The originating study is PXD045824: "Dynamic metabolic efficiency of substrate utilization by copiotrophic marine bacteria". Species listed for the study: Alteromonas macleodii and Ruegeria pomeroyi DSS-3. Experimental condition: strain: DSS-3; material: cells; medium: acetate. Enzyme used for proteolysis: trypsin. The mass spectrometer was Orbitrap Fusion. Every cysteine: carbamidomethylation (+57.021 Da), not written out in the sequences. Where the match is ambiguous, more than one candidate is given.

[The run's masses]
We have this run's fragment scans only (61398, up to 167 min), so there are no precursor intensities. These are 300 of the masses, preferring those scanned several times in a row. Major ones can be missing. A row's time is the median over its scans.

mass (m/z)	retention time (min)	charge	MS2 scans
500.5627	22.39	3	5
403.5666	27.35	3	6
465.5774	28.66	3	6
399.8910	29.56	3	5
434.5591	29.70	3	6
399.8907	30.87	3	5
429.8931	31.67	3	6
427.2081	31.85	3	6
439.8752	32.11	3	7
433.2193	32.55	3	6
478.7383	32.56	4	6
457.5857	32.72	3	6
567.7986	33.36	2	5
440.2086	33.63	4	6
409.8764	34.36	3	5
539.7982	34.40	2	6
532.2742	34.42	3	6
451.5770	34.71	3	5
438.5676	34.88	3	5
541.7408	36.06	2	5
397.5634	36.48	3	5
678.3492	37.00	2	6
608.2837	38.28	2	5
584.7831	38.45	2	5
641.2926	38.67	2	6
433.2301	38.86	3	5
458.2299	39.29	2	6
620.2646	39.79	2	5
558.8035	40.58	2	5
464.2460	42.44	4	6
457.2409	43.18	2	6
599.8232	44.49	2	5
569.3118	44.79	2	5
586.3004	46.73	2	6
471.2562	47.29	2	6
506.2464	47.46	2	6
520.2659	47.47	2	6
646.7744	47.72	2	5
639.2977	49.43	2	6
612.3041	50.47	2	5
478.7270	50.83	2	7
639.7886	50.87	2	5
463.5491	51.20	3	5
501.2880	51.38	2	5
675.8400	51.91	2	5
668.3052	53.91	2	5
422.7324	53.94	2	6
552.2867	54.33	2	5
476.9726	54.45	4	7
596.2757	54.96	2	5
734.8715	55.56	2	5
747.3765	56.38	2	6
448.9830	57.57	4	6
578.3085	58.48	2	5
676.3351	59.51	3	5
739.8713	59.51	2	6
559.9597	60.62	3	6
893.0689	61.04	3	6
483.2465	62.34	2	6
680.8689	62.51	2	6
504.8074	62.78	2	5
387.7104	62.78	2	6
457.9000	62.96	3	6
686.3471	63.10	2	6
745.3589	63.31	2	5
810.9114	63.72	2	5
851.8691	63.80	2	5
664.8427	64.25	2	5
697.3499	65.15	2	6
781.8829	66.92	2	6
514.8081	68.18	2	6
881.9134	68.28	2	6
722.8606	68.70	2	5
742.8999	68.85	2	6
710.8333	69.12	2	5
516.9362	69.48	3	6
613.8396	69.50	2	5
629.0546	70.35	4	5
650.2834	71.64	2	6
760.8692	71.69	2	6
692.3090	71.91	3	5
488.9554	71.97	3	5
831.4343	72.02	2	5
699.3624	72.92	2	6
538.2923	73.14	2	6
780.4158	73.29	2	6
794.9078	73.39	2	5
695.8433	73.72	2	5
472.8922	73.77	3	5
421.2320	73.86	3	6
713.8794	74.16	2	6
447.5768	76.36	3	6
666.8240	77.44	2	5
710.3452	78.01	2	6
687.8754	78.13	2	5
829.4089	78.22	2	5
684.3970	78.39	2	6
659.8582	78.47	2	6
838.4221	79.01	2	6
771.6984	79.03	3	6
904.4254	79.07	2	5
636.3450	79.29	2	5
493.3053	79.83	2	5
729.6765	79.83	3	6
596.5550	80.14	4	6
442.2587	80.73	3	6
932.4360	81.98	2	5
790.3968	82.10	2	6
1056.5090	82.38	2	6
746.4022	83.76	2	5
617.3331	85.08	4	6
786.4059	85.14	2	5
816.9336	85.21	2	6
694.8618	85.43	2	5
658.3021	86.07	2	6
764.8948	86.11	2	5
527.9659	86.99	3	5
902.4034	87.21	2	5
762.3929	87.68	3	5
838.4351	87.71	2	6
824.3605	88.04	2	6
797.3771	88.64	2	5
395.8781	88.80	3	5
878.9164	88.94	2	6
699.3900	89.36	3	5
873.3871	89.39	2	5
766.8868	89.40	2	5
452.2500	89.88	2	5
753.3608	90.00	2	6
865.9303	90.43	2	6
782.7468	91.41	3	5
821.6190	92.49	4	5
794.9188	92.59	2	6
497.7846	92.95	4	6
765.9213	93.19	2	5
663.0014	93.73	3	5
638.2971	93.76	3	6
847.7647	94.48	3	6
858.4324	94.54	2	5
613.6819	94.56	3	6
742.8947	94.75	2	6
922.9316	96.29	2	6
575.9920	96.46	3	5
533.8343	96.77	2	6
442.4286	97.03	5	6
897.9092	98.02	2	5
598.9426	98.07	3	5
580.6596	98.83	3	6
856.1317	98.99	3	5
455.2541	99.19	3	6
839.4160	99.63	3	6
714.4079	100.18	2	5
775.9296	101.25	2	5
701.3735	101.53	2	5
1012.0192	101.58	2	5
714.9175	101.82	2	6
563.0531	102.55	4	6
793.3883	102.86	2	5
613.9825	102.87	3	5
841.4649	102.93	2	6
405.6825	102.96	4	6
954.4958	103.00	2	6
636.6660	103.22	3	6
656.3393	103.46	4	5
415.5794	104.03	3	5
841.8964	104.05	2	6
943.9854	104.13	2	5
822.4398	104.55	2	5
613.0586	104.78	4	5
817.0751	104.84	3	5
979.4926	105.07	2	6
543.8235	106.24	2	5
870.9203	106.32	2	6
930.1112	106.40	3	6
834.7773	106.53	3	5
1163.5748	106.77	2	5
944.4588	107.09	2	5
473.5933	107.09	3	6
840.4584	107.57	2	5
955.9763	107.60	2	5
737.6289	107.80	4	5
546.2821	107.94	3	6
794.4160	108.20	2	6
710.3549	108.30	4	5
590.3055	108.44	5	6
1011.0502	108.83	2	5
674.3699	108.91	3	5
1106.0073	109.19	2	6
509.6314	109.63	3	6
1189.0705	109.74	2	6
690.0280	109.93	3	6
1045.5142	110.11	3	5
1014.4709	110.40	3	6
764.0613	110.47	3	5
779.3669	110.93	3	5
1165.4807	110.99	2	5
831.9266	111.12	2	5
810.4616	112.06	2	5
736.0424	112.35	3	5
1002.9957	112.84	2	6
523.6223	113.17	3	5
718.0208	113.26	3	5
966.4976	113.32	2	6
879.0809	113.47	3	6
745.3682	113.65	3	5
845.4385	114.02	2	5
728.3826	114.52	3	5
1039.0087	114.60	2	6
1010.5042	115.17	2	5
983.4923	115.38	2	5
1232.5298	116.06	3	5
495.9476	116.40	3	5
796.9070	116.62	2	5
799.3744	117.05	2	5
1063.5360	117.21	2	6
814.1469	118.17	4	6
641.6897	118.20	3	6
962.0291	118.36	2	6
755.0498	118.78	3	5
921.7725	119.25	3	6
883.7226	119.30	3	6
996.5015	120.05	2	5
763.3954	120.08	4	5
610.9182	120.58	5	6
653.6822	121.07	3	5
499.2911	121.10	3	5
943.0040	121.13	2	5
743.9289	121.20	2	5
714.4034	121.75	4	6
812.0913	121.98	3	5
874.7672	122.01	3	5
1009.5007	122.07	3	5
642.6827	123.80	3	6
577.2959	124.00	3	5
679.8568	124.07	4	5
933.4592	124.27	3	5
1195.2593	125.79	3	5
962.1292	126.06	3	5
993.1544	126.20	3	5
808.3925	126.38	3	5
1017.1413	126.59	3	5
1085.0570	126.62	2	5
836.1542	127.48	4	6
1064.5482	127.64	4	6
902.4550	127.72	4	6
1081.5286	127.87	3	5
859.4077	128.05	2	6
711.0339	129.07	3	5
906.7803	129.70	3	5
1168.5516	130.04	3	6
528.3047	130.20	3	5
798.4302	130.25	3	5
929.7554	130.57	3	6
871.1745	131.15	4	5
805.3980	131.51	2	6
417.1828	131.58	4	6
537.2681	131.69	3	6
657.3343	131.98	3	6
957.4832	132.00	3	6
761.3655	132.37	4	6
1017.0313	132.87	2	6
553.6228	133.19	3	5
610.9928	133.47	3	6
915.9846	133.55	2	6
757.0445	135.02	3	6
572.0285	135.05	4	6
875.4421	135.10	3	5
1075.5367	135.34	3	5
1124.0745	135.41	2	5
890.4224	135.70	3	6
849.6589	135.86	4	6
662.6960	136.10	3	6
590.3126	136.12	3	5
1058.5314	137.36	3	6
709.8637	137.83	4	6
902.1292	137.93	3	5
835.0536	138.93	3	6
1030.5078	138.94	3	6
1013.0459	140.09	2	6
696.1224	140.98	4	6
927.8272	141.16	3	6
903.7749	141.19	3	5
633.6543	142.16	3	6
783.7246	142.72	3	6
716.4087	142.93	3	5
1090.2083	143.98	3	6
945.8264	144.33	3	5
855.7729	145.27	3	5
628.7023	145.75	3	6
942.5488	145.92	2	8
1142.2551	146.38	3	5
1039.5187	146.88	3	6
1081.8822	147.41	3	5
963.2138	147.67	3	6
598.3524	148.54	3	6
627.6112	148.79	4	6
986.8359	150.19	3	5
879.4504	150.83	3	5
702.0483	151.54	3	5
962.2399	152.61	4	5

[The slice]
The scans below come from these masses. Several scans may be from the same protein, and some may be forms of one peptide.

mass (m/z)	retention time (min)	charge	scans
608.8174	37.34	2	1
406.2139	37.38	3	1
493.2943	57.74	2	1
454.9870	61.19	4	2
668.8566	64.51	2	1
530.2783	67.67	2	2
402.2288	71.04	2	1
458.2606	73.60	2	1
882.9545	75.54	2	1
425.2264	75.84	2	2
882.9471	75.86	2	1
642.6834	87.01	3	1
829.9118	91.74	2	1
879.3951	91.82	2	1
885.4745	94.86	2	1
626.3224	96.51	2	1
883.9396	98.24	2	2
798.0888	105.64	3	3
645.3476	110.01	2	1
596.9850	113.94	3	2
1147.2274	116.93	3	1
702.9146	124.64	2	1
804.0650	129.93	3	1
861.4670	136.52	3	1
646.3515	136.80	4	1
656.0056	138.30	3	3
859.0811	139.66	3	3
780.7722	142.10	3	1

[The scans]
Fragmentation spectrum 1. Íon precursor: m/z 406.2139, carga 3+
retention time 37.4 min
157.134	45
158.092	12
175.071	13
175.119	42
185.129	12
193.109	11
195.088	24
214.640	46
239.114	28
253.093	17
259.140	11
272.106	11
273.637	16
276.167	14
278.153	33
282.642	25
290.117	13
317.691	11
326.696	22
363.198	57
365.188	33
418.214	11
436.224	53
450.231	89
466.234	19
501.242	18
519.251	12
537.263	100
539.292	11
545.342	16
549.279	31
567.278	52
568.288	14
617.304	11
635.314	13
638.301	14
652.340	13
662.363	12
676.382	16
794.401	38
Peak identities: {"157.134": "a(2)", "158.092": "y(1)-NH3", "175.071": "int SS", "175.119": "y(1)", "185.129": "b(2)", "195.088": "int HG", "239.114": "int TH", "259.140": "y(2)-NH3", "276.167": "y(2)", "363.198": "y(3)", "450.231": "y(4)", "466.234": "y(9) 2+", "519.251": "y(5)-H2O", "537.263": "y(5)", "549.279": "b(6)-H2O", "662.363": "b(7)-H2O", "794.401": "y(8)"}
Proposed peptides:
1) ALTHGSISSSTR (near certain)
Source protein: Ribonuclease 3 (rnc, Q5LNK5)
Probably co-isolated: KIHDSAMASMK (3+, m/z 406.87): y(2) 278.153, y(3) 365.188, y(4) 436.224, y(6) 638.301, b(6) 652.340

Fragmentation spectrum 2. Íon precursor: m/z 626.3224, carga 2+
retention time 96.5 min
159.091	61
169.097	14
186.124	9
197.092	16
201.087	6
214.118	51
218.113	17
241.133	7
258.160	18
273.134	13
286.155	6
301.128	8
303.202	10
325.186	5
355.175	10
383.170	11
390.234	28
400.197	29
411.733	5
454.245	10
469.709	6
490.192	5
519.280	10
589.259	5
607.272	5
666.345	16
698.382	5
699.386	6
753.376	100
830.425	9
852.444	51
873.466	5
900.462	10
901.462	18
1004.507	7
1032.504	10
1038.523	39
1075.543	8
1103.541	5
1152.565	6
Peak identities: {"159.091": "imm. W", "186.124": "a(2)", "197.092": "b(2)-NH3", "214.118": "b(2)", "258.160": "int WV-CO", "273.134": "int NW-CO", "286.155": "int WV", "301.128": "int NW", "303.202": "y(3)", "383.170": "b(3)-NH3", "390.234": "y(4)", "400.197": "b(3)", "519.280": "y(5)", "666.345": "y(6)", "753.376": "y(7)", "852.444": "y(8)", "1038.523": "y(9)", "1152.565": "y(10)"}
Proposed peptides:
1) VNWVSFESGVK (near certain)
Source protein: Taurine ABC transporter, periplasmic taurine-binding protein (tauA, Q5LVM6)

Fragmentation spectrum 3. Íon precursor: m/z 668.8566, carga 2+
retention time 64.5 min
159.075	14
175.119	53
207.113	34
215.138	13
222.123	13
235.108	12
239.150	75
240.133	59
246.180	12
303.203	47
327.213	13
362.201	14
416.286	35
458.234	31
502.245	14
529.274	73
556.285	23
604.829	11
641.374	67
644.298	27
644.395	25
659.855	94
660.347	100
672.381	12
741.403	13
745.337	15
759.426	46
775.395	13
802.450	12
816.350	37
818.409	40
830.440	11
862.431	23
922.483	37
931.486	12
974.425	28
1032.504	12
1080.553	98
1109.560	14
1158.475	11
Peak identities: {"159.075": "int GT", "239.150": "b(2)-H2O", "240.133": "b(2)-NH3", "246.180": "y(2)", "303.203": "y(3)", "416.286": "y(4)", "604.829": "y(11) 2+", "644.395": "y(6)", "659.855": "parent-H2O 2+", "660.347": "parent-NH3 2+", "741.403": "y(7)-H2O", "759.426": "y(7)", "922.483": "y(8)", "1080.553": "y(10)"}
Proposed peptides:
1) QKGTYDEVLGVK (near certain)
Source protein: Taurine ABC transporter, periplasmic taurine-binding protein (tauA, Q5LVM6)

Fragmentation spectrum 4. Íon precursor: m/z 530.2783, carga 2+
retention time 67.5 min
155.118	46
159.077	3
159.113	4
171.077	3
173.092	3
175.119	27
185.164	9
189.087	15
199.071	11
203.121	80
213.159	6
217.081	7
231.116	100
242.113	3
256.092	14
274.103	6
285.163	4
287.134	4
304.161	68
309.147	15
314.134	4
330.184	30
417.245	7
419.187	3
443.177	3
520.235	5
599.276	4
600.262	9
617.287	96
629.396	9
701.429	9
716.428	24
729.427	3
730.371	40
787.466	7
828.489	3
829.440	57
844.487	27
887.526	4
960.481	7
Peak identities: {"175.119": "y(1)", "185.164": "int VL-CO", "203.121": "a(2)", "213.159": "int VL", "231.116": "b(2)", "287.134": "y(2)-NH3", "304.161": "y(2)", "309.147": "y(5) 2+", "314.134": "int PTD", "330.184": "b(3)", "419.187": "y(3)", "443.177": "int PTDE", "520.235": "y(4)", "599.276": "y(5)-H2O", "600.262": "y(5)-NH3", "617.287": "y(5)", "730.371": "y(6)", "829.440": "y(7)", "960.481": "y(8)"}
Proposed peptides:
1) VMVLPTDER (near certain)
Source protein: 6-phosphogluconolactonase (pgl, Q5LRS8)
Probably co-isolated: DTGASVILER (2+, m/z 530.78): b(2) 217.081, b(3) 274.103, y(3) 417.245, y(5) 629.396, y(6) 716.428, y(7) 787.466, y(8) 844.487

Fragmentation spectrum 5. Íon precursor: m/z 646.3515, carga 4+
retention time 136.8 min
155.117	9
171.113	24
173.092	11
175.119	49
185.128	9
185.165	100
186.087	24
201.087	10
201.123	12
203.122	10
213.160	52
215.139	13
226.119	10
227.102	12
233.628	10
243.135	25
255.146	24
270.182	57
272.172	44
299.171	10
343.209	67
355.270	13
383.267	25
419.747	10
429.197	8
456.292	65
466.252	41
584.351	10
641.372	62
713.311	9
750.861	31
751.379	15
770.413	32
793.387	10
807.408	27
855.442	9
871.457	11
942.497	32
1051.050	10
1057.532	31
Peak identities: {"171.113": "int LG", "173.092": "int AT", "175.119": "y(1)", "185.128": "int AL", "185.165": "a(2)", "186.087": "int GQ", "201.087": "int EA", "213.160": "b(2)", "215.139": "int LE-CO", "243.135": "int LE", "255.146": "y(2)-NH3", "270.182": "b(3)", "272.172": "y(2)", "299.171": "int GQL", "343.209": "y(3)", "355.270": "a(4)", "383.267": "b(4)", "429.197": "int LEAD", "456.292": "y(4)", "584.351": "y(5)", "641.372": "y(6)", "750.861": "y(14) 2+", "770.413": "y(7)", "807.408": "y(15) 2+", "855.442": "y(16)-NH3 2+", "871.457": "y(8)", "942.497": "y(9)", "1057.532": "y(10)"}
Proposed peptides:
1) VLGLVMATALLEADKDATEGQLAPR (near certain)
Source protein: Ribonuclease 3 (rnc, Q5LNK5)

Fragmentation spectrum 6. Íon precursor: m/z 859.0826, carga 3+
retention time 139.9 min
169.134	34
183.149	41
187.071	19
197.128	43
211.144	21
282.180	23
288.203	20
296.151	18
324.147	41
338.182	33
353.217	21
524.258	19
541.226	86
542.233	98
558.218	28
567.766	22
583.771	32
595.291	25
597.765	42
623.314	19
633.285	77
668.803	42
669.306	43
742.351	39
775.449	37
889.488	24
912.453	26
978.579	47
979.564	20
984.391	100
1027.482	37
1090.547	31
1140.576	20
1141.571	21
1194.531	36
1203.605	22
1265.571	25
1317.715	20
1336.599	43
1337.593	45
Peak identities: {"183.149": "int PI-CO", "211.144": "int PI", "282.180": "int API", "296.151": "int HW-CO", "324.147": "int HW", "338.182": "int TVH", "353.217": "int APIA", "524.258": "int TVHW", "541.226": "b(10) 2+", "542.233": "y(4)", "558.218": "b(5)", "597.765": "b(11) 2+", "633.285": "b(12) 2+", "668.803": "b(13) 2+", "669.306": "b(13) 2+ iso1", "742.351": "y(6)", "912.453": "y(8)", "984.391": "b(9)", "1027.482": "y(9)", "1140.576": "y(10)", "1141.571": "y(10) iso1", "1194.531": "b(11)", "1265.571": "b(12)", "1336.599": "b(13)", "1337.593": "b(13) iso1"}
Proposed peptides:
1) AMSMHPEEAPIAAVLDGITVHWAE (very likely)
Source protein: 6-phosphogluconolactonase (pgl, Q5LRS8)

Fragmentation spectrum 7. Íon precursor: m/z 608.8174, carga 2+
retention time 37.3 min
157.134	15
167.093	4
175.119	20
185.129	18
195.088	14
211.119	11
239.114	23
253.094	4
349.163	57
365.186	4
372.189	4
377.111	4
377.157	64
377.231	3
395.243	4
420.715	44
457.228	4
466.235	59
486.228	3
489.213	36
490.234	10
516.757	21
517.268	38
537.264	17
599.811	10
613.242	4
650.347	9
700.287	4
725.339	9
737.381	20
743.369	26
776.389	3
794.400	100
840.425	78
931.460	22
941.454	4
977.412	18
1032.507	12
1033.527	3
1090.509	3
The same neutral mass as scan 1, in a different charge state and at about the same time. The peaks in common include scan 1's b(2), y(1), y(5), y(8) and y(9) 2+.
Peak identities: {"157.134": "a(2)", "167.093": "int HG-CO", "175.119": "y(1)", "185.129": "b(2)", "195.088": "int HG", "211.119": "int TH-CO", "239.114": "int TH", "457.228": "y(9)-H2O 2+", "466.235": "y(9) 2+", "516.757": "y(10) 2+", "537.264": "y(5)", "599.811": "parent-H2O 2+", "650.347": "y(6)", "737.381": "y(7)", "776.389": "y(8)-H2O", "794.400": "y(8)", "931.460": "y(9)", "1032.507": "y(10)"}
Proposed peptides:
1) ALTHGSISSSTR (near certain)
Source protein: Ribonuclease 3 (rnc, Q5LNK5)
Probably co-isolated: KIHDSAMASMK (2+, m/z 609.80): y(3) 365.186, b(9) 941.454, y(9) 977.412, y(10) 1090.509

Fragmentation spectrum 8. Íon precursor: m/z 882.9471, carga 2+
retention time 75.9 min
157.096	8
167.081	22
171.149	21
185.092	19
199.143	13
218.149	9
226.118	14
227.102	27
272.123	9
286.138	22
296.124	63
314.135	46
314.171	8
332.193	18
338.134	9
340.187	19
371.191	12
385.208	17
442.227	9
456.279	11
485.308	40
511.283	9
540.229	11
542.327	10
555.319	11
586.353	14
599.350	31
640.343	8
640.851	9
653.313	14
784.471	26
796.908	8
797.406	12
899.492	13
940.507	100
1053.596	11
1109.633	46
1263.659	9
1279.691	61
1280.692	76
Peak identities: {"296.124": "int PSE-H2O", "314.135": "int PSE", "340.187": "int PEI", "485.308": "y(4)", "540.229": "int PSEPE", "586.353": "y(5)", "640.343": "y(11) 2+", "640.851": "y(11) 2+ iso1", "653.313": "int PSEPEI", "796.908": "y(14) 2+", "797.406": "y(14) 2+ iso1", "940.507": "y(8)", "1053.596": "y(9)", "1279.691": "y(11)"}
Proposed peptides:
1) TAPSEPEIPQETPQLK (very likely)
Source protein: Uncharacterized protein (SPO1407, Q5LTK7)
Probably co-isolated: VVDGLGNPIDGKGPINAK (2+, m/z 882.48): b(2) 199.143, y(2) 218.149, b(3) 314.171, y(3) 332.193, b(4) 371.191, y(5) 542.327, y(6) 599.350, y(9) 899.492, y(11) 1109.633, y(13) 1280.692

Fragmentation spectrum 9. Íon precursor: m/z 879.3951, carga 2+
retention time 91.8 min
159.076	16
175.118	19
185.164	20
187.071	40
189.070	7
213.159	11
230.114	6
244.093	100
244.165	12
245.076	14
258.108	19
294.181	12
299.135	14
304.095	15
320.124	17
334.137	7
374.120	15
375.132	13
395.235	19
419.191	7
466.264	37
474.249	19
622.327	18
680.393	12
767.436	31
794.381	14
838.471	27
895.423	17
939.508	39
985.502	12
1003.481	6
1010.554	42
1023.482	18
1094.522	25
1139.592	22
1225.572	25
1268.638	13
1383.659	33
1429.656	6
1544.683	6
Peak identities: {"159.076": "a(2)", "187.071": "b(2)", "189.070": "int GM", "244.093": "b(3)", "245.076": "int DE", "294.181": "y(2)", "304.095": "int GMD", "374.120": "int DEE", "375.132": "b(4)", "395.235": "y(3)", "466.264": "y(4)", "680.393": "y(6)", "767.436": "y(7)", "838.471": "y(8)", "939.508": "y(9)", "1010.554": "y(10)", "1139.592": "y(11)", "1268.638": "y(12)", "1383.659": "y(13)"}
Proposed peptides:
1) DAGMDEEATASTIATFK (near certain)
Source protein: Taurine ABC transporter, periplasmic taurine-binding protein (tauA, Q5LVM6)
Probably co-isolated: VIDGFMAQTGDVQYGR (2+, m/z 878.92): y(1) 175.118, b(2) 213.159, y(5) 622.327, y(7) 794.381, y(8) 895.423, y(9) 1023.482, y(10) 1094.522, y(13) 1429.656, y(14) 1544.683

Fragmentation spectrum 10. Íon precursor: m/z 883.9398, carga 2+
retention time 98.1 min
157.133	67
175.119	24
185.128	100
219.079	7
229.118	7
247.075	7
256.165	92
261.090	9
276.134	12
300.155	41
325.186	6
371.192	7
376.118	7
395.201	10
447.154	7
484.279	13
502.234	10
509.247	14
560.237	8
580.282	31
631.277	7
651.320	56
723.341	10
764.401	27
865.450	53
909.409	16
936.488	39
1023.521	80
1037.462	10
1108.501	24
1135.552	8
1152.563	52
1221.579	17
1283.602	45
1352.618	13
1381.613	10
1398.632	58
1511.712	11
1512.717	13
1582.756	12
Peak identities: {"157.133": "a(2)", "175.119": "y(1)", "185.128": "b(2)", "219.079": "int DM-CO", "229.118": "int LD", "247.075": "int DM", "256.165": "b(3)", "261.090": "int ME", "300.155": "int ALD", "376.118": "int DME", "395.201": "y(3)", "484.279": "b(5)", "509.247": "y(4)", "580.282": "y(5)", "651.320": "y(6)", "764.401": "y(7)", "865.450": "y(8)", "936.488": "y(9)", "1023.521": "y(10)", "1152.563": "y(11)", "1283.602": "y(12)", "1381.613": "y(13)-NH3", "1398.632": "y(13)", "1511.712": "y(14)", "1512.717": "y(14) iso1", "1582.756": "y(15)"}
Proposed peptides:
1) AIALDMESATIAANGYR (near certain)
Source protein: AMP nucleosidase (amn, Q5LM19)

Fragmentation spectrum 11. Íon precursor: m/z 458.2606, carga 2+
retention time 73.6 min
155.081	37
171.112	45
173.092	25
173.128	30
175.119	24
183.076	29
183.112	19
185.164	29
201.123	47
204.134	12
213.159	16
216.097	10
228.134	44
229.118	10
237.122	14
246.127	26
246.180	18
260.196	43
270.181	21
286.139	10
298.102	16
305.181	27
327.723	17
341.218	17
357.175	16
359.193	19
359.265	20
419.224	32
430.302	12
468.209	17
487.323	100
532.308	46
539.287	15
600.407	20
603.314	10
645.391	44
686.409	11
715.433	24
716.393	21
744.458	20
Peak identities: {"173.092": "a(2)", "183.076": "b(2)-H2O", "228.134": "int GAV", "260.196": "y(2)", "286.139": "int DLG", "298.102": "b(3)-H2O", "341.218": "int LGAV", "357.175": "int ADLG", "359.265": "y(3)", "430.302": "y(4)", "468.209": "b(5)-H2O", "487.323": "y(5)", "600.407": "y(6)", "715.433": "y(7)"}
Proposed peptides:
1) EADLGAVLK (near certain)
Source protein: Ribonuclease 3 (rnc, Q5LNK5)
Probably co-isolated: GLVLINTGK (2+, m/z 457.79): b(2) 171.112, y(2) 204.134, b(3) 270.181, y(3) 305.181, y(4) 419.224, y(5) 532.308, y(6) 645.391, y(7) 744.458

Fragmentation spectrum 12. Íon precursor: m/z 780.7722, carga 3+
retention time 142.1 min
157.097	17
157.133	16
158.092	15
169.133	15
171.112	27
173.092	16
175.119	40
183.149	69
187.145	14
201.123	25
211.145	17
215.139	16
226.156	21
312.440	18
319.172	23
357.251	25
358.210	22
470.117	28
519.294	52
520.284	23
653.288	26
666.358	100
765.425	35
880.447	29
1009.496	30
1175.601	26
Peak identities: -
Proposed peptides: unidentified

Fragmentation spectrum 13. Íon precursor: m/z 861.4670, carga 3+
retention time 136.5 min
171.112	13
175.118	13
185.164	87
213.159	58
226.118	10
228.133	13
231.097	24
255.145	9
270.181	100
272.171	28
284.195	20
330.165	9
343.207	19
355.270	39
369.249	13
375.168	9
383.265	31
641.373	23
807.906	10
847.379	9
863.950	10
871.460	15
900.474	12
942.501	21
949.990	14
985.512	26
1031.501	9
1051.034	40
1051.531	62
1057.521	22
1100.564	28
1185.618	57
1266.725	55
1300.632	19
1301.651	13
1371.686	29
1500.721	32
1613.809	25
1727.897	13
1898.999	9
The same neutral mass as scan 5, at another charge and at about the same time. Shared peaks include that scan's b(4), y(1), y(2), y(3), y(6), y(8), y(9) and y(10).
Peak identities: {"171.112": "int LG", "175.118": "y(1)", "185.164": "a(2)", "213.159": "b(2)", "231.097": "int TE", "255.145": "y(2)-NH3", "270.181": "b(3)", "272.171": "y(2)", "284.195": "int LGL", "343.207": "y(3)", "355.270": "a(4)", "375.168": "int MATA", "383.265": "b(4)", "641.373": "y(6)", "863.950": "y(16) 2+", "871.460": "y(8)", "942.501": "y(9)", "949.990": "y(18) 2+", "985.512": "y(19) 2+", "1051.034": "y(20) 2+", "1051.531": "y(20) 2+ iso1", "1057.521": "y(10)", "1100.564": "y(21) 2+", "1185.618": "y(11)", "1300.632": "y(12)", "1371.686": "y(13)", "1500.721": "y(14)", "1613.809": "y(15)"}
Proposed peptides:
1) VLGLVMATALLEADKDATEGQLAPR (near certain)
Source protein: Ribonuclease 3 (rnc, Q5LNK5)

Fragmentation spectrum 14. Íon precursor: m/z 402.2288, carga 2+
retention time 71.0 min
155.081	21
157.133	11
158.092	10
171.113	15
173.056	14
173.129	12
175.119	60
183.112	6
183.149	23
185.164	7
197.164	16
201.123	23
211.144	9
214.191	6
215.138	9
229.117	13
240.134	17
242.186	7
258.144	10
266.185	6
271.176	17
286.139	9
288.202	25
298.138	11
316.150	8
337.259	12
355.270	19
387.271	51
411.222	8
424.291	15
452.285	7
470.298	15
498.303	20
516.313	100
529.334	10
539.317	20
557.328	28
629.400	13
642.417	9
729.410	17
Peak identities: {"214.191": "a(2)", "229.117": "y(2)-H2O", "242.186": "b(2)", "316.150": "y(3)-H2O", "337.259": "b(3)-H2O", "355.270": "b(3)", "452.285": "b(4)-H2O", "470.298": "b(4)", "529.334": "a(5)", "539.317": "b(5)-H2O", "557.328": "b(5)"}
Proposed peptides:
1) KLLDSLD (very likely)
Source protein: Ribonuclease 3 (rnc, Q5LNK5)
Probably co-isolated: DGLEVLR (2+, m/z 401.23): b(2) 173.056, y(1) 175.119, b(3) 286.139, y(2) 288.202, y(3) 387.271, y(4) 516.313, y(5) 629.400

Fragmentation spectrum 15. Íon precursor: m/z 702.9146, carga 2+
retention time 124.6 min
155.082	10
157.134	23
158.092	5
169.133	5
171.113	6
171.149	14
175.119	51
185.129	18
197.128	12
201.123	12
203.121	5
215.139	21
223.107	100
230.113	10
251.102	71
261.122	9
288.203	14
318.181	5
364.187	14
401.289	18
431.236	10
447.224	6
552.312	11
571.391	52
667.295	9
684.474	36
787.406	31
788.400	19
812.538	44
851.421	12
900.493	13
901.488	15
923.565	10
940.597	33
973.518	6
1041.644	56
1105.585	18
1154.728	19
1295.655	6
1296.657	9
Peak identities: {"158.092": "y(1)-NH3", "171.113": "int IG", "175.119": "y(1)", "197.128": "int LT-H2O", "215.139": "int LT", "223.107": "a(2)", "230.113": "int TQ", "251.102": "b(2)", "288.203": "y(2)", "364.187": "b(3)", "401.289": "y(3)", "447.224": "b(4)-H2O", "571.391": "y(5)", "684.474": "y(6)", "812.538": "y(7)", "923.565": "y(8)-NH3", "940.597": "y(8)", "1041.644": "y(9)", "1154.728": "y(10)"}
Proposed peptides:
1) SYLTQQIGLLIR (near certain)
Source protein: AMP nucleosidase (amn, Q5LM19)

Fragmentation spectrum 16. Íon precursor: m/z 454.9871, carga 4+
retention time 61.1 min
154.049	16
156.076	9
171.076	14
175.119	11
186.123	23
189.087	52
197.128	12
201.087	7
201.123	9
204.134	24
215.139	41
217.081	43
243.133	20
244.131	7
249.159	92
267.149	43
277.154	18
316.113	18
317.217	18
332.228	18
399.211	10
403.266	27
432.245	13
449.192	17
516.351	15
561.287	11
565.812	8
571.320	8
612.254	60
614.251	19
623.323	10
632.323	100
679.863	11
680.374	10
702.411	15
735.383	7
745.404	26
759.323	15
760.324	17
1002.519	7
Peak identities: {"189.087": "a(2)", "217.081": "b(2)", "332.228": "y(3)", "403.266": "y(4)", "516.351": "y(5)", "565.812": "y(11) 2+", "623.323": "y(12) 2+", "679.863": "y(13) 2+", "702.411": "y(7)", "735.383": "y(14)-H2O 2+", "1002.519": "y(10)"}
Proposed peptides:
1) SELEIDKDNAGELAGKK (near certain)
Source protein: Taurine ABC transporter, periplasmic taurine-binding protein (tauA, Q5LVM6)
Probably co-isolated: YLAEDLGK (2+, m/z 454.74): y(2) 204.134, b(2) 277.154, y(3) 317.217, y(4) 432.245, y(5) 561.287, y(6) 632.323, y(7) 745.404

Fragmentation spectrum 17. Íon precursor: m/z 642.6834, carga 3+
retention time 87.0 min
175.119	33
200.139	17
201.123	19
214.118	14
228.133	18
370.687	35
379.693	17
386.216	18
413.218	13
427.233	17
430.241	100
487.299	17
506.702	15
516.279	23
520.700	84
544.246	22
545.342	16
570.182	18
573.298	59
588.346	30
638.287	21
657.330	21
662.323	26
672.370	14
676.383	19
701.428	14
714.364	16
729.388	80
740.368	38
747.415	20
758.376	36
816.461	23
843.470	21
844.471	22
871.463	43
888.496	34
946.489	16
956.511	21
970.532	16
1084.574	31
Peak identities: {"200.139": "y(2)-H2O", "201.123": "y(2)-NH3", "214.118": "int VN", "228.133": "int NI", "370.687": "b(8)-H2O 2+", "379.693": "b(8) 2+", "427.233": "b(9)-H2O 2+", "516.279": "y(5)", "544.246": "b(6)", "573.298": "y(6)", "657.330": "b(7)", "672.370": "y(7)", "729.388": "y(8)", "740.368": "b(8)-H2O", "758.376": "b(8)", "843.470": "a(9)", "844.471": "a(9) iso1", "871.463": "b(9)", "956.511": "y(10)", "970.532": "b(10)", "1084.574": "b(11)"}
Proposed peptides:
1) RADGSGITLVNIGVGPSNAK (near certain)
Source protein: AMP nucleosidase (amn, Q5LM19)
Probably co-isolated: GHGLSDAPEGPYAMGTLVR (3+, m/z 643.31): y(1) 175.119, y(5) 545.342, b(7) 638.287, y(6) 676.383, y(7) 747.415

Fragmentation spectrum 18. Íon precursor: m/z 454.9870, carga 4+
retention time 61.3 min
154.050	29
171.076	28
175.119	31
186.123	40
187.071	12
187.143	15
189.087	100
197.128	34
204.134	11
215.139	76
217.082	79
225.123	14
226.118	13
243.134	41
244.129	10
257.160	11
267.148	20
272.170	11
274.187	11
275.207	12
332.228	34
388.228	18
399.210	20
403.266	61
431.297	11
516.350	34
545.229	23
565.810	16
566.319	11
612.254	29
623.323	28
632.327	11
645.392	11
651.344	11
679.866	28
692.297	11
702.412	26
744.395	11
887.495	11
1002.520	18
Same precursor as scan 16 and at about the same time. The peaks in common include scan 16's y(3), y(4), y(5), y(7), y(10), y(11) 2+, y(12) 2+ and y(13) 2+.
Peak identities: {"186.123": "int GK", "187.071": "int GE", "189.087": "a(2)", "215.139": "int EL-CO", "217.082": "b(2)", "225.123": "int EL-H2O", "243.134": "int EL", "244.129": "int DK", "257.160": "int AGK", "275.207": "y(2)", "332.228": "y(3)", "403.266": "y(4)", "516.350": "y(5)", "565.810": "y(11) 2+", "623.323": "y(12) 2+", "645.392": "y(6)", "679.866": "y(13) 2+", "702.412": "y(7)", "744.395": "y(14) 2+", "887.495": "y(9)", "1002.520": "y(10)"}
Proposed peptides:
1) SELEIDKDNAGELAGKK (near certain)
Source protein: Taurine ABC transporter, periplasmic taurine-binding protein (tauA, Q5LVM6)

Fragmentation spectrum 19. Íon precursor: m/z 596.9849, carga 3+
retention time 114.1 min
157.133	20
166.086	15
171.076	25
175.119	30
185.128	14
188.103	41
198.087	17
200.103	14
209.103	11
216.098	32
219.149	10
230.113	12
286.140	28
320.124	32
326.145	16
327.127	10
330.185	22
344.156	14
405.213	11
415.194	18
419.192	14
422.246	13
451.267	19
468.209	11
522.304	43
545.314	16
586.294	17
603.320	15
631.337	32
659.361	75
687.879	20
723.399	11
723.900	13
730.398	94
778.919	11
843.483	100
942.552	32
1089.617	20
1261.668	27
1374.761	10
Peak identities: {"157.133": "int AL-CO", "175.119": "y(1)", "185.128": "int AL", "188.103": "a(2)", "198.087": "b(2)-H2O", "200.103": "int QA", "209.103": "int AH", "216.098": "b(2)", "230.113": "int TQ", "286.140": "int LGD", "320.124": "int GDF", "326.145": "b(3)-H2O", "327.127": "b(3)-NH3", "330.185": "y(5) 2+", "344.156": "b(3)", "415.194": "b(4)", "419.192": "int GDFV", "422.246": "y(7) 2+", "451.267": "y(3)", "522.304": "y(4)", "545.314": "y(9) 2+", "631.337": "y(11) 2+", "659.361": "y(5)", "687.879": "y(12) 2+", "723.399": "y(13) 2+", "723.900": "y(13) 2+ iso1", "730.398": "y(6)", "778.919": "y(14)-NH3 2+", "843.483": "y(7)", "942.552": "y(8)", "1089.617": "y(9)", "1261.668": "y(11)", "1374.761": "y(12)"}
Proposed peptides:
1) NTQALGDFVLAHAYLR (near certain)
Source protein: AMP nucleosidase (amn, Q5LM19)

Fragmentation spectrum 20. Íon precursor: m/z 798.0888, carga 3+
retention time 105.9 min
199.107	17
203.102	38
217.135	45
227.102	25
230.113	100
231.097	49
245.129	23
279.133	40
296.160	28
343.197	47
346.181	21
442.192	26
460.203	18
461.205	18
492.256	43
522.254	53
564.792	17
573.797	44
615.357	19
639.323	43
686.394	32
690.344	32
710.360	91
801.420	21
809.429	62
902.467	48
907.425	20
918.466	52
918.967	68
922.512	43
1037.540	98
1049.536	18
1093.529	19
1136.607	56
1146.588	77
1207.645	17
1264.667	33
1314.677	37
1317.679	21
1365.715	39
Peak identities: {"230.113": "b(2)", "296.160": "int TPP", "343.197": "b(3)", "461.205": "int PFTD", "522.254": "int PPTPE", "564.792": "y(11)-H2O 2+", "573.797": "y(11) 2+", "615.357": "y(6)", "686.394": "y(7)", "801.420": "y(8)", "902.467": "y(9)", "918.466": "y(18) 2+", "918.967": "y(18) 2+ iso1", "1049.536": "y(10)", "1146.588": "y(11)", "1314.677": "y(13)"}
Proposed peptides:
1) TQLITPPTPEPAPFTDAAQAVAR (very likely)
Source protein: AMP nucleosidase (amn, Q5LM19)

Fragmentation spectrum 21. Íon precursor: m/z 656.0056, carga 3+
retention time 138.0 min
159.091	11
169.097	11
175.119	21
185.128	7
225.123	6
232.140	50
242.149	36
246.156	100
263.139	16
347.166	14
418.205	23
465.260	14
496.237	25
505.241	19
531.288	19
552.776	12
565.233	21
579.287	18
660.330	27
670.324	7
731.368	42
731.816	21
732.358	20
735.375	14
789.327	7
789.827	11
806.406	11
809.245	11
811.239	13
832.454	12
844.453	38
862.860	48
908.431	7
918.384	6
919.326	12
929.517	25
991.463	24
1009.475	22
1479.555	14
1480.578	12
Peak identities: {"169.097": "int AP", "175.119": "y(1)", "185.128": "int LA", "232.140": "y(2)", "347.166": "y(3)", "418.205": "y(4)", "496.237": "b(10)-H2O 2+", "505.241": "b(10) 2+", "531.288": "y(5)", "552.776": "b(11)-H2O 2+", "565.233": "b(6)", "660.330": "y(6)", "731.368": "y(7)", "844.453": "y(8)", "908.431": "b(9)", "991.463": "b(10)-H2O", "1009.475": "b(10)"}
Proposed peptides:
1) SGPDHAPVFTILAELADGR (near certain)
Source protein: Ribonuclease 3 (rnc, Q5LNK5)

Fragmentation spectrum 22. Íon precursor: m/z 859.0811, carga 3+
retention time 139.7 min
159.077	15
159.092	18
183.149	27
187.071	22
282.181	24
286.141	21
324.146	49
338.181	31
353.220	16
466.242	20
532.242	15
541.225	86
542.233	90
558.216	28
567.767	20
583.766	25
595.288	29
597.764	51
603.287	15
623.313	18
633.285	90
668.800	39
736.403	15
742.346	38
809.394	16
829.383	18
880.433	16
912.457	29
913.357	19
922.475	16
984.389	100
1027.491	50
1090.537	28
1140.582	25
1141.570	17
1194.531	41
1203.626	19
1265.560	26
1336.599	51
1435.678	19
The same precursor as scan 6 and at about the same time. Shared peaks include scan 6's b(12) 2+, b(13), b(13) 2+, y(4), y(6), y(8), y(9) and y(10).
Peak identities: {"159.092": "imm. W", "282.181": "int API", "286.141": "int LDG", "324.146": "int HW", "338.181": "int TVH", "353.220": "int APIA", "541.225": "b(10) 2+", "542.233": "y(4)", "558.216": "b(5)", "597.764": "b(11) 2+", "633.285": "b(12) 2+", "668.800": "b(13) 2+", "742.346": "y(6)", "912.457": "y(8)", "913.357": "b(8)", "984.389": "b(9)", "1027.491": "y(9)", "1140.582": "y(10)", "1194.531": "b(11)", "1265.560": "b(12)", "1336.599": "b(13)", "1435.678": "b(14)"}
Proposed peptides:
1) AMSMHPEEAPIAAVLDGITVHWAE (near certain)
Source protein: 6-phosphogluconolactonase (pgl, Q5LRS8)

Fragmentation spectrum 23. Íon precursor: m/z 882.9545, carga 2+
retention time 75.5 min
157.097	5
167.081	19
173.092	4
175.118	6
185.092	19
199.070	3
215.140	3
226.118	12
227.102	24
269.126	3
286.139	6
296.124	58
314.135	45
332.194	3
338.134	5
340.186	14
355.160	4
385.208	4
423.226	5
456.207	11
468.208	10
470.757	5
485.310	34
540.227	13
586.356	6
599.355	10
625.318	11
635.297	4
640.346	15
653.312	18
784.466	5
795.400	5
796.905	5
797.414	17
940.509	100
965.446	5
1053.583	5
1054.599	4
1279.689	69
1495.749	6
The same precursor as scan 8 and at about the same time. Recurring here: scan 8's y(4), y(5), y(8), y(9), y(11), y(11) 2+ and y(14) 2+.
Peak identities: {"157.097": "int PS-CO", "167.081": "int PS-H2O", "173.092": "b(2)", "185.092": "int PS", "226.118": "int PQ", "227.102": "int EP", "296.124": "int PSE-H2O", "314.135": "int PSE", "340.186": "int PEI", "355.160": "int PQE", "456.207": "int PQET", "468.208": "b(5)-H2O", "470.757": "y(8) 2+", "485.310": "y(4)", "540.227": "int PSEPE", "586.356": "y(5)", "640.346": "y(11) 2+", "653.312": "int PSEPEI", "796.905": "y(14) 2+", "940.509": "y(8)", "1053.583": "y(9)", "1279.689": "y(11)", "1495.749": "y(13)"}
Proposed peptides:
1) TAPSEPEIPQETPQLK (very likely)
Source protein: Uncharacterized protein (SPO1407, Q5LTK7)

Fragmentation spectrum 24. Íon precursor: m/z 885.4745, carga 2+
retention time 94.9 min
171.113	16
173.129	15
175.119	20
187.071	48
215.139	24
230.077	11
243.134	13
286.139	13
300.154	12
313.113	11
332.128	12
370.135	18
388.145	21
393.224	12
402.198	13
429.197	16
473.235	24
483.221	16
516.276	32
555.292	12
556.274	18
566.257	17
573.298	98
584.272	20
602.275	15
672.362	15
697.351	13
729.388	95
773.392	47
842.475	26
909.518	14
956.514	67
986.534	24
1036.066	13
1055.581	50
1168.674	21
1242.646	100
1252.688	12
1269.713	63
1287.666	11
Relative to scan 17, the neutral mass is about 156.09 Da lighter. Shared peaks include that scan's y(5), y(6), y(7), y(8) and y(10). Shifted by that mass: scan 17's b(6) to 388.145 (b(5) here), b(8) to 602.275 (b(7) here).
Peak identities: {"171.113": "int GI", "187.071": "b(2)", "215.139": "int IT", "313.113": "b(4)-H2O", "370.135": "b(5)-H2O", "388.145": "b(5)", "402.198": "y(4)-NH3", "483.221": "b(6)-H2O", "516.276": "y(5)", "555.292": "y(6)-H2O", "556.274": "y(6)-NH3", "573.298": "y(6)", "584.272": "b(7)-H2O", "602.275": "b(7)", "672.362": "y(7)", "697.351": "b(8)-H2O", "729.388": "y(8)", "842.475": "y(9)", "956.514": "y(10)", "1055.581": "y(11)", "1168.674": "y(12)", "1252.688": "y(13)-NH3", "1269.713": "y(13)"}
Proposed peptides:
1) ADGSGITLVNIGVGPSNAK (near certain)
Source protein: AMP nucleosidase (amn, Q5LM19)

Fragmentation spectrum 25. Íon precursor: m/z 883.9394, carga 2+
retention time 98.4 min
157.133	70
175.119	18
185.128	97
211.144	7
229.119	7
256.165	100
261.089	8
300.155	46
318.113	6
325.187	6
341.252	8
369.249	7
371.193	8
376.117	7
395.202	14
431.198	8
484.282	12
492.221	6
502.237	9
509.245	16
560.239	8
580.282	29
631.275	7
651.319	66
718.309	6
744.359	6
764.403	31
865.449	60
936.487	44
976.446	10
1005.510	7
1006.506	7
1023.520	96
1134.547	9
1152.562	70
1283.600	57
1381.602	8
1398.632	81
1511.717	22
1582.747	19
The same precursor as scan 10 and at about the same time. Shared peaks include scan 10's y(8), y(9), y(10), y(11), y(12), y(13), y(14) and y(15).
Peak identities: {"157.133": "a(2)", "175.119": "y(1)", "185.128": "b(2)", "229.119": "int LD", "256.165": "b(3)", "261.089": "int ME", "300.155": "int ALD", "341.252": "a(4)", "369.249": "b(4)", "376.117": "int DME", "395.202": "y(3)", "431.198": "int ALDM", "492.221": "y(4)-NH3", "509.245": "y(4)", "580.282": "y(5)", "651.319": "y(6)", "744.359": "b(7)", "764.403": "y(7)", "865.449": "y(8)", "936.487": "y(9)", "1005.510": "y(10)-H2O", "1006.506": "y(10)-H2O iso1", "1023.520": "y(10)", "1134.547": "y(11)-H2O", "1152.562": "y(11)", "1283.600": "y(12)", "1381.602": "y(13)-NH3", "1398.632": "y(13)", "1511.717": "y(14)", "1582.747": "y(15)"}
Proposed peptides:
1) AIALDMESATIAANGYR (near certain)
Source protein: AMP nucleosidase (amn, Q5LM19)

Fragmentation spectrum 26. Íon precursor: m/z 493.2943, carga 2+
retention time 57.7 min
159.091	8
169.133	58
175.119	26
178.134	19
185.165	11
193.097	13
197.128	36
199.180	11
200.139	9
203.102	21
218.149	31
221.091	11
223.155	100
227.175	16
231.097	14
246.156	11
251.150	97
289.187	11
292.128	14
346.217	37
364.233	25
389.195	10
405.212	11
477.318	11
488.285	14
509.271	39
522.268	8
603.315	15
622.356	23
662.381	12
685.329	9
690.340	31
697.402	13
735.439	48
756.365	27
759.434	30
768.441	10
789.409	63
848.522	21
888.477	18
Peak identities: {"193.097": "int YG-CO", "199.180": "int LI-CO", "200.139": "y(2)-H2O", "218.149": "y(2)", "221.091": "int YG", "223.155": "a(2)", "227.175": "int LI", "251.150": "b(2)", "289.187": "y(3)", "292.128": "int YGA", "364.233": "b(3)", "405.212": "int IYGA", "477.318": "b(4)", "509.271": "y(5)", "622.356": "y(6)", "697.402": "b(6)", "735.439": "y(7)", "768.441": "b(7)", "848.522": "y(8)"}
Proposed peptides:
1) HLIIYGAAK (near certain)
Source protein: 6-phosphogluconolactonase (pgl, Q5LRS8)

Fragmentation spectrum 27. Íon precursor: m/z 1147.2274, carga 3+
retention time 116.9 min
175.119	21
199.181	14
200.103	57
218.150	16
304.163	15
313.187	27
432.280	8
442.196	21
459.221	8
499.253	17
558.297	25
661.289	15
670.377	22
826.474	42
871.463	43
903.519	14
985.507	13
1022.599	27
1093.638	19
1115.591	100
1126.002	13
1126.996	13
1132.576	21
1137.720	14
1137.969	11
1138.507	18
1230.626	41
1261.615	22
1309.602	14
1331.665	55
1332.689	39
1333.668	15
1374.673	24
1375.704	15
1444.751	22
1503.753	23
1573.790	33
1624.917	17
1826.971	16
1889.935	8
Peak identities: {"200.103": "b(2)", "218.150": "y(2)", "313.187": "b(3)", "432.280": "y(4)", "442.196": "int PDTQ", "499.253": "b(5)", "558.297": "y(10) 2+", "903.519": "y(8)", "1115.591": "y(10)", "1230.626": "y(11)", "1309.602": "b(13)", "1331.665": "y(12)", "1444.751": "y(13)", "1573.790": "y(14)"}
Proposed peptides:
1) AQLADPASGYTSFVSTGNVEITDPDTQIETLAK (very likely)
Source protein: AMP nucleosidase (amn, Q5LM19)
Probably co-isolated: QYLSGELELEFNPQGTLAER (2+, m/z 1147.57): y(1) 175.119, y(2) 304.163, y(8) 871.463, y(9) 985.507, y(10) 1132.576, y(11) 1261.615

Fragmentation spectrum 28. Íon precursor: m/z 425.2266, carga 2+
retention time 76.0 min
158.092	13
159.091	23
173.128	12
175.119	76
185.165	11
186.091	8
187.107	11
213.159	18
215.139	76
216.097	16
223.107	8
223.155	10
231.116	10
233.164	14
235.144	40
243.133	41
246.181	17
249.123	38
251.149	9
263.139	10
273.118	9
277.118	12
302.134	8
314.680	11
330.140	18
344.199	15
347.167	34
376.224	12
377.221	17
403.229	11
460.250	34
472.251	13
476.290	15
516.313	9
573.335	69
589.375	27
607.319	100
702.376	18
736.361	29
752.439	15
Peak identities: {"158.092": "y(1)-NH3", "175.119": "y(1)", "215.139": "a(2)", "243.133": "b(2)", "273.118": "y(2)-NH3", "330.140": "y(3)-NH3", "347.167": "y(3)", "460.250": "y(4)", "607.319": "y(5)", "736.361": "y(6)"}
Proposed peptides:
1) LEFLGDR (near certain)
Source protein: Ribonuclease 3 (rnc, Q5LNK5)
Probably co-isolated: FEGLLDR (2+, m/z 425.23): b(2) 277.118, y(3) 403.229, y(4) 516.313, y(5) 573.335, y(6) 702.376

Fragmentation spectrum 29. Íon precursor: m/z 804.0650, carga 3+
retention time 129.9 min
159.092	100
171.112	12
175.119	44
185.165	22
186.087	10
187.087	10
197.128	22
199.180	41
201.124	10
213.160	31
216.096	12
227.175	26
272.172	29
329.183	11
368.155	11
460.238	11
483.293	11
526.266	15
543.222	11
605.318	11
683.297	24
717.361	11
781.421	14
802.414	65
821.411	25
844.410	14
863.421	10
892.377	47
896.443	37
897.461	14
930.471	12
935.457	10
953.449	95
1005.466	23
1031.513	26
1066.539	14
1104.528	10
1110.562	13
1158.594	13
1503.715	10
Peak identities: {"159.092": "imm. W", "329.183": "int QLS", "526.266": "y(4)", "821.411": "y(7)-H2O", "844.410": "b(7)", "896.443": "y(8)", "935.457": "y(9)-H2O", "953.449": "y(9)", "1066.539": "y(10)", "1158.594": "b(11)"}
Proposed peptides:
1) FPTIEQQLSGGWLGGNAQTFMK (very likely)
Source protein: Taurine ABC transporter, periplasmic taurine-binding protein (tauA, Q5LVM6)

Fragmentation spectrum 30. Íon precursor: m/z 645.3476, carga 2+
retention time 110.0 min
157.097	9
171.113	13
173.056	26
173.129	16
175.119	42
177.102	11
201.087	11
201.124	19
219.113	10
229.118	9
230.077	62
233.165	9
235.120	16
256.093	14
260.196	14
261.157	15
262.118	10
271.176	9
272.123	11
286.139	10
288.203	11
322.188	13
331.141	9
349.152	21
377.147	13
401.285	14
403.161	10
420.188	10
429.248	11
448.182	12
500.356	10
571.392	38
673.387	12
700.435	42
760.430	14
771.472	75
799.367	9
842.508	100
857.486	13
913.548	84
Peak identities: {"171.113": "int AV", "173.056": "b(2)", "175.119": "y(1)", "201.087": "int AE", "219.113": "int FA", "230.077": "b(3)", "262.118": "int GGF", "271.176": "y(2)-NH3", "272.123": "int AAE", "288.203": "y(2)", "349.152": "a(4)", "377.147": "b(4)", "401.285": "y(3)", "420.188": "a(5)", "448.182": "b(5)", "500.356": "y(4)", "571.392": "y(5)", "700.435": "y(6)", "771.472": "y(7)", "842.508": "y(8)", "913.548": "y(9)"}
Proposed peptides:
1) DGGFAAAEAVILR (near certain)
Source protein: Ribonuclease 3 (rnc, Q5LNK5)

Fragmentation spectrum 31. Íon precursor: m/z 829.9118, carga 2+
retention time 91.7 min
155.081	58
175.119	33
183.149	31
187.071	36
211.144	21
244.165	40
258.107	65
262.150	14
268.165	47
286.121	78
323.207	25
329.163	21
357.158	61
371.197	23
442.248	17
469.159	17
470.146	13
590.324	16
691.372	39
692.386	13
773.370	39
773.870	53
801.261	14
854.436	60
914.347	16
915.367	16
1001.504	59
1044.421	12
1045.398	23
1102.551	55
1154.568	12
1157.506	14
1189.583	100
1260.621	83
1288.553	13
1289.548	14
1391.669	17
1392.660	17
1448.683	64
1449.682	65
Peak identities: {"155.081": "int PG", "175.119": "y(1)", "183.149": "a(2)", "211.144": "b(2)", "262.150": "y(2)", "268.165": "b(3)", "286.121": "int PGM", "357.158": "int PGMA", "590.324": "y(5)", "691.372": "y(6)", "773.370": "y(14) 2+", "773.870": "y(14) 2+ iso1", "854.436": "y(7)", "1001.504": "y(8)", "1102.551": "y(9)", "1189.583": "y(10)", "1260.621": "y(11)", "1391.669": "y(12)", "1392.660": "y(12) iso1", "1448.683": "y(13)", "1449.682": "y(13) iso1"}
Proposed peptides:
1) LPGMASTFYTTQVSR (near certain)
Source protein: AMP nucleosidase (amn, Q5LM19)
Probably co-isolated: DAAIMLEAMCGHDPK (2+, m/z 829.87): b(2) 187.071, y(2) 244.165, b(3) 258.107, y(9) 1044.421, y(10) 1157.506, y(11) 1288.553

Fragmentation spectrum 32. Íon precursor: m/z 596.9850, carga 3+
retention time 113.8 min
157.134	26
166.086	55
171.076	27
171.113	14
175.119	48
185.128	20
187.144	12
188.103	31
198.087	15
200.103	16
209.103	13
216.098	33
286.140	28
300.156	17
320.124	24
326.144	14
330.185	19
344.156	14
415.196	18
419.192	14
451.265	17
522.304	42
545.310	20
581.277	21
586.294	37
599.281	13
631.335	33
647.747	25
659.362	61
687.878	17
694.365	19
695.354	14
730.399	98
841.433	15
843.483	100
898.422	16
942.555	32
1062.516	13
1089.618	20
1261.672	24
The same precursor as scan 19 and at about the same time. Recurring here: scan 19's y(6), y(7), y(8), y(9), y(9) 2+, y(11), y(11) 2+ and y(12) 2+.
Peak identities: {"157.134": "int AL-CO", "171.113": "int LG", "175.119": "y(1)", "185.128": "int AL", "188.103": "a(2)", "198.087": "b(2)-H2O", "200.103": "int QA", "209.103": "int AH", "216.098": "b(2)", "286.140": "int LGD", "320.124": "int GDF", "326.144": "b(3)-H2O", "330.185": "y(5) 2+", "344.156": "b(3)", "415.196": "b(4)", "419.192": "int GDFV", "451.265": "y(3)", "522.304": "y(4)", "545.310": "y(9) 2+", "631.335": "y(11) 2+", "659.362": "y(5)", "687.878": "y(12) 2+", "730.399": "y(6)", "843.483": "y(7)", "942.555": "y(8)", "1089.618": "y(9)", "1261.672": "y(11)"}
Proposed peptides:
1) NTQALGDFVLAHAYLR (near certain)
Source protein: AMP nucleosidase (amn, Q5LM19)

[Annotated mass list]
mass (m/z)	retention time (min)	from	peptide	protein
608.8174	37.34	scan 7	ALTHGSISSSTR	rnc
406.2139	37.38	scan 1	ALTHGSISSSTR	rnc
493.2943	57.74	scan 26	HLIIYGAAK	pgl
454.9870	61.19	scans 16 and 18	SELEIDKDNAGELAGKK	tauA
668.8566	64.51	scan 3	QKGTYDEVLGVK	tauA
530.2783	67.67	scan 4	VMVLPTDER	pgl
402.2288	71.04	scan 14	KLLDSLD	rnc
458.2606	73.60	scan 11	EADLGAVLK	rnc
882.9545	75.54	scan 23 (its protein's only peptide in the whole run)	TAPSEPEIPQETPQLK	Uncharacterized protein (Q5LTK7) (rests on one peptide)
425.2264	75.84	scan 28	LEFLGDR	rnc
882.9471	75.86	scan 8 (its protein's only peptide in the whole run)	TAPSEPEIPQETPQLK	Uncharacterized protein (Q5LTK7) (rests on one peptide)
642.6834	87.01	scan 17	RADGSGITLVNIGVGPSNAK	amn
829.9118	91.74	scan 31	LPGMASTFYTTQVSR	amn
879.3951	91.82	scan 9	DAGMDEEATASTIATFK	tauA
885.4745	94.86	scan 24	ADGSGITLVNIGVGPSNAK	amn
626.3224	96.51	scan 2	VNWVSFESGVK	tauA
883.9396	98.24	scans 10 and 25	AIALDMESATIAANGYR	amn
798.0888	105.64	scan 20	TQLITPPTPEPAPFTDAAQAVAR	amn
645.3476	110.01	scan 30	DGGFAAAEAVILR	rnc
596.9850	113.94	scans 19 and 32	NTQALGDFVLAHAYLR	amn
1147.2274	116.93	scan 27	AQLADPASGYTSFVSTGNVEITDPDTQIETLAK	amn
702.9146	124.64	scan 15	SYLTQQIGLLIR	amn
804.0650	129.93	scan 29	FPTIEQQLSGGWLGGNAQTFMK	tauA
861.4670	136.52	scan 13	VLGLVMATALLEADKDATEGQLAPR	rnc
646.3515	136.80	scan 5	VLGLVMATALLEADKDATEGQLAPR	rnc
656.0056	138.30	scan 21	SGPDHAPVFTILAELADGR	rnc
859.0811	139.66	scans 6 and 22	AMSMHPEEAPIAAVLDGITVHWAE	pgl
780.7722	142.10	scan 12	no label	-

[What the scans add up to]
- Scans 1, 5, 7, 11, 13, 14, 21, 28 and 30: 7 peptides of Ribonuclease 3 (rnc, Q5LNK5). These scans cover residues 27-38, 44-75, 91-99, 130-142, 182-200 and 219-225 of its 225 residues.
- Scans 2, 3, 9, 16, 18 and 29: 5 peptides of Taurine ABC transporter, periplasmic taurine-binding protein (tauA, Q5LVM6). These scans cover residues 49-71, 121-137 and 264-302 of its 336 residues.
- Scans 4, 6, 22 and 26: 3 peptides of 6-phosphogluconolactonase (pgl, Q5LRS8). These scans cover residues 61-69, 185-193 and 200-223 of its 223 residues.
- Scans 10, 15, 17, 19, 20, 24, 25, 27, 31 and 32: 8 peptides of AMP nucleosidase (amn, Q5LM19). These scans cover residues 2-24, 97-108, 225-257, 268-287, 312-327, 401-417 and 439-453 of its 487 residues.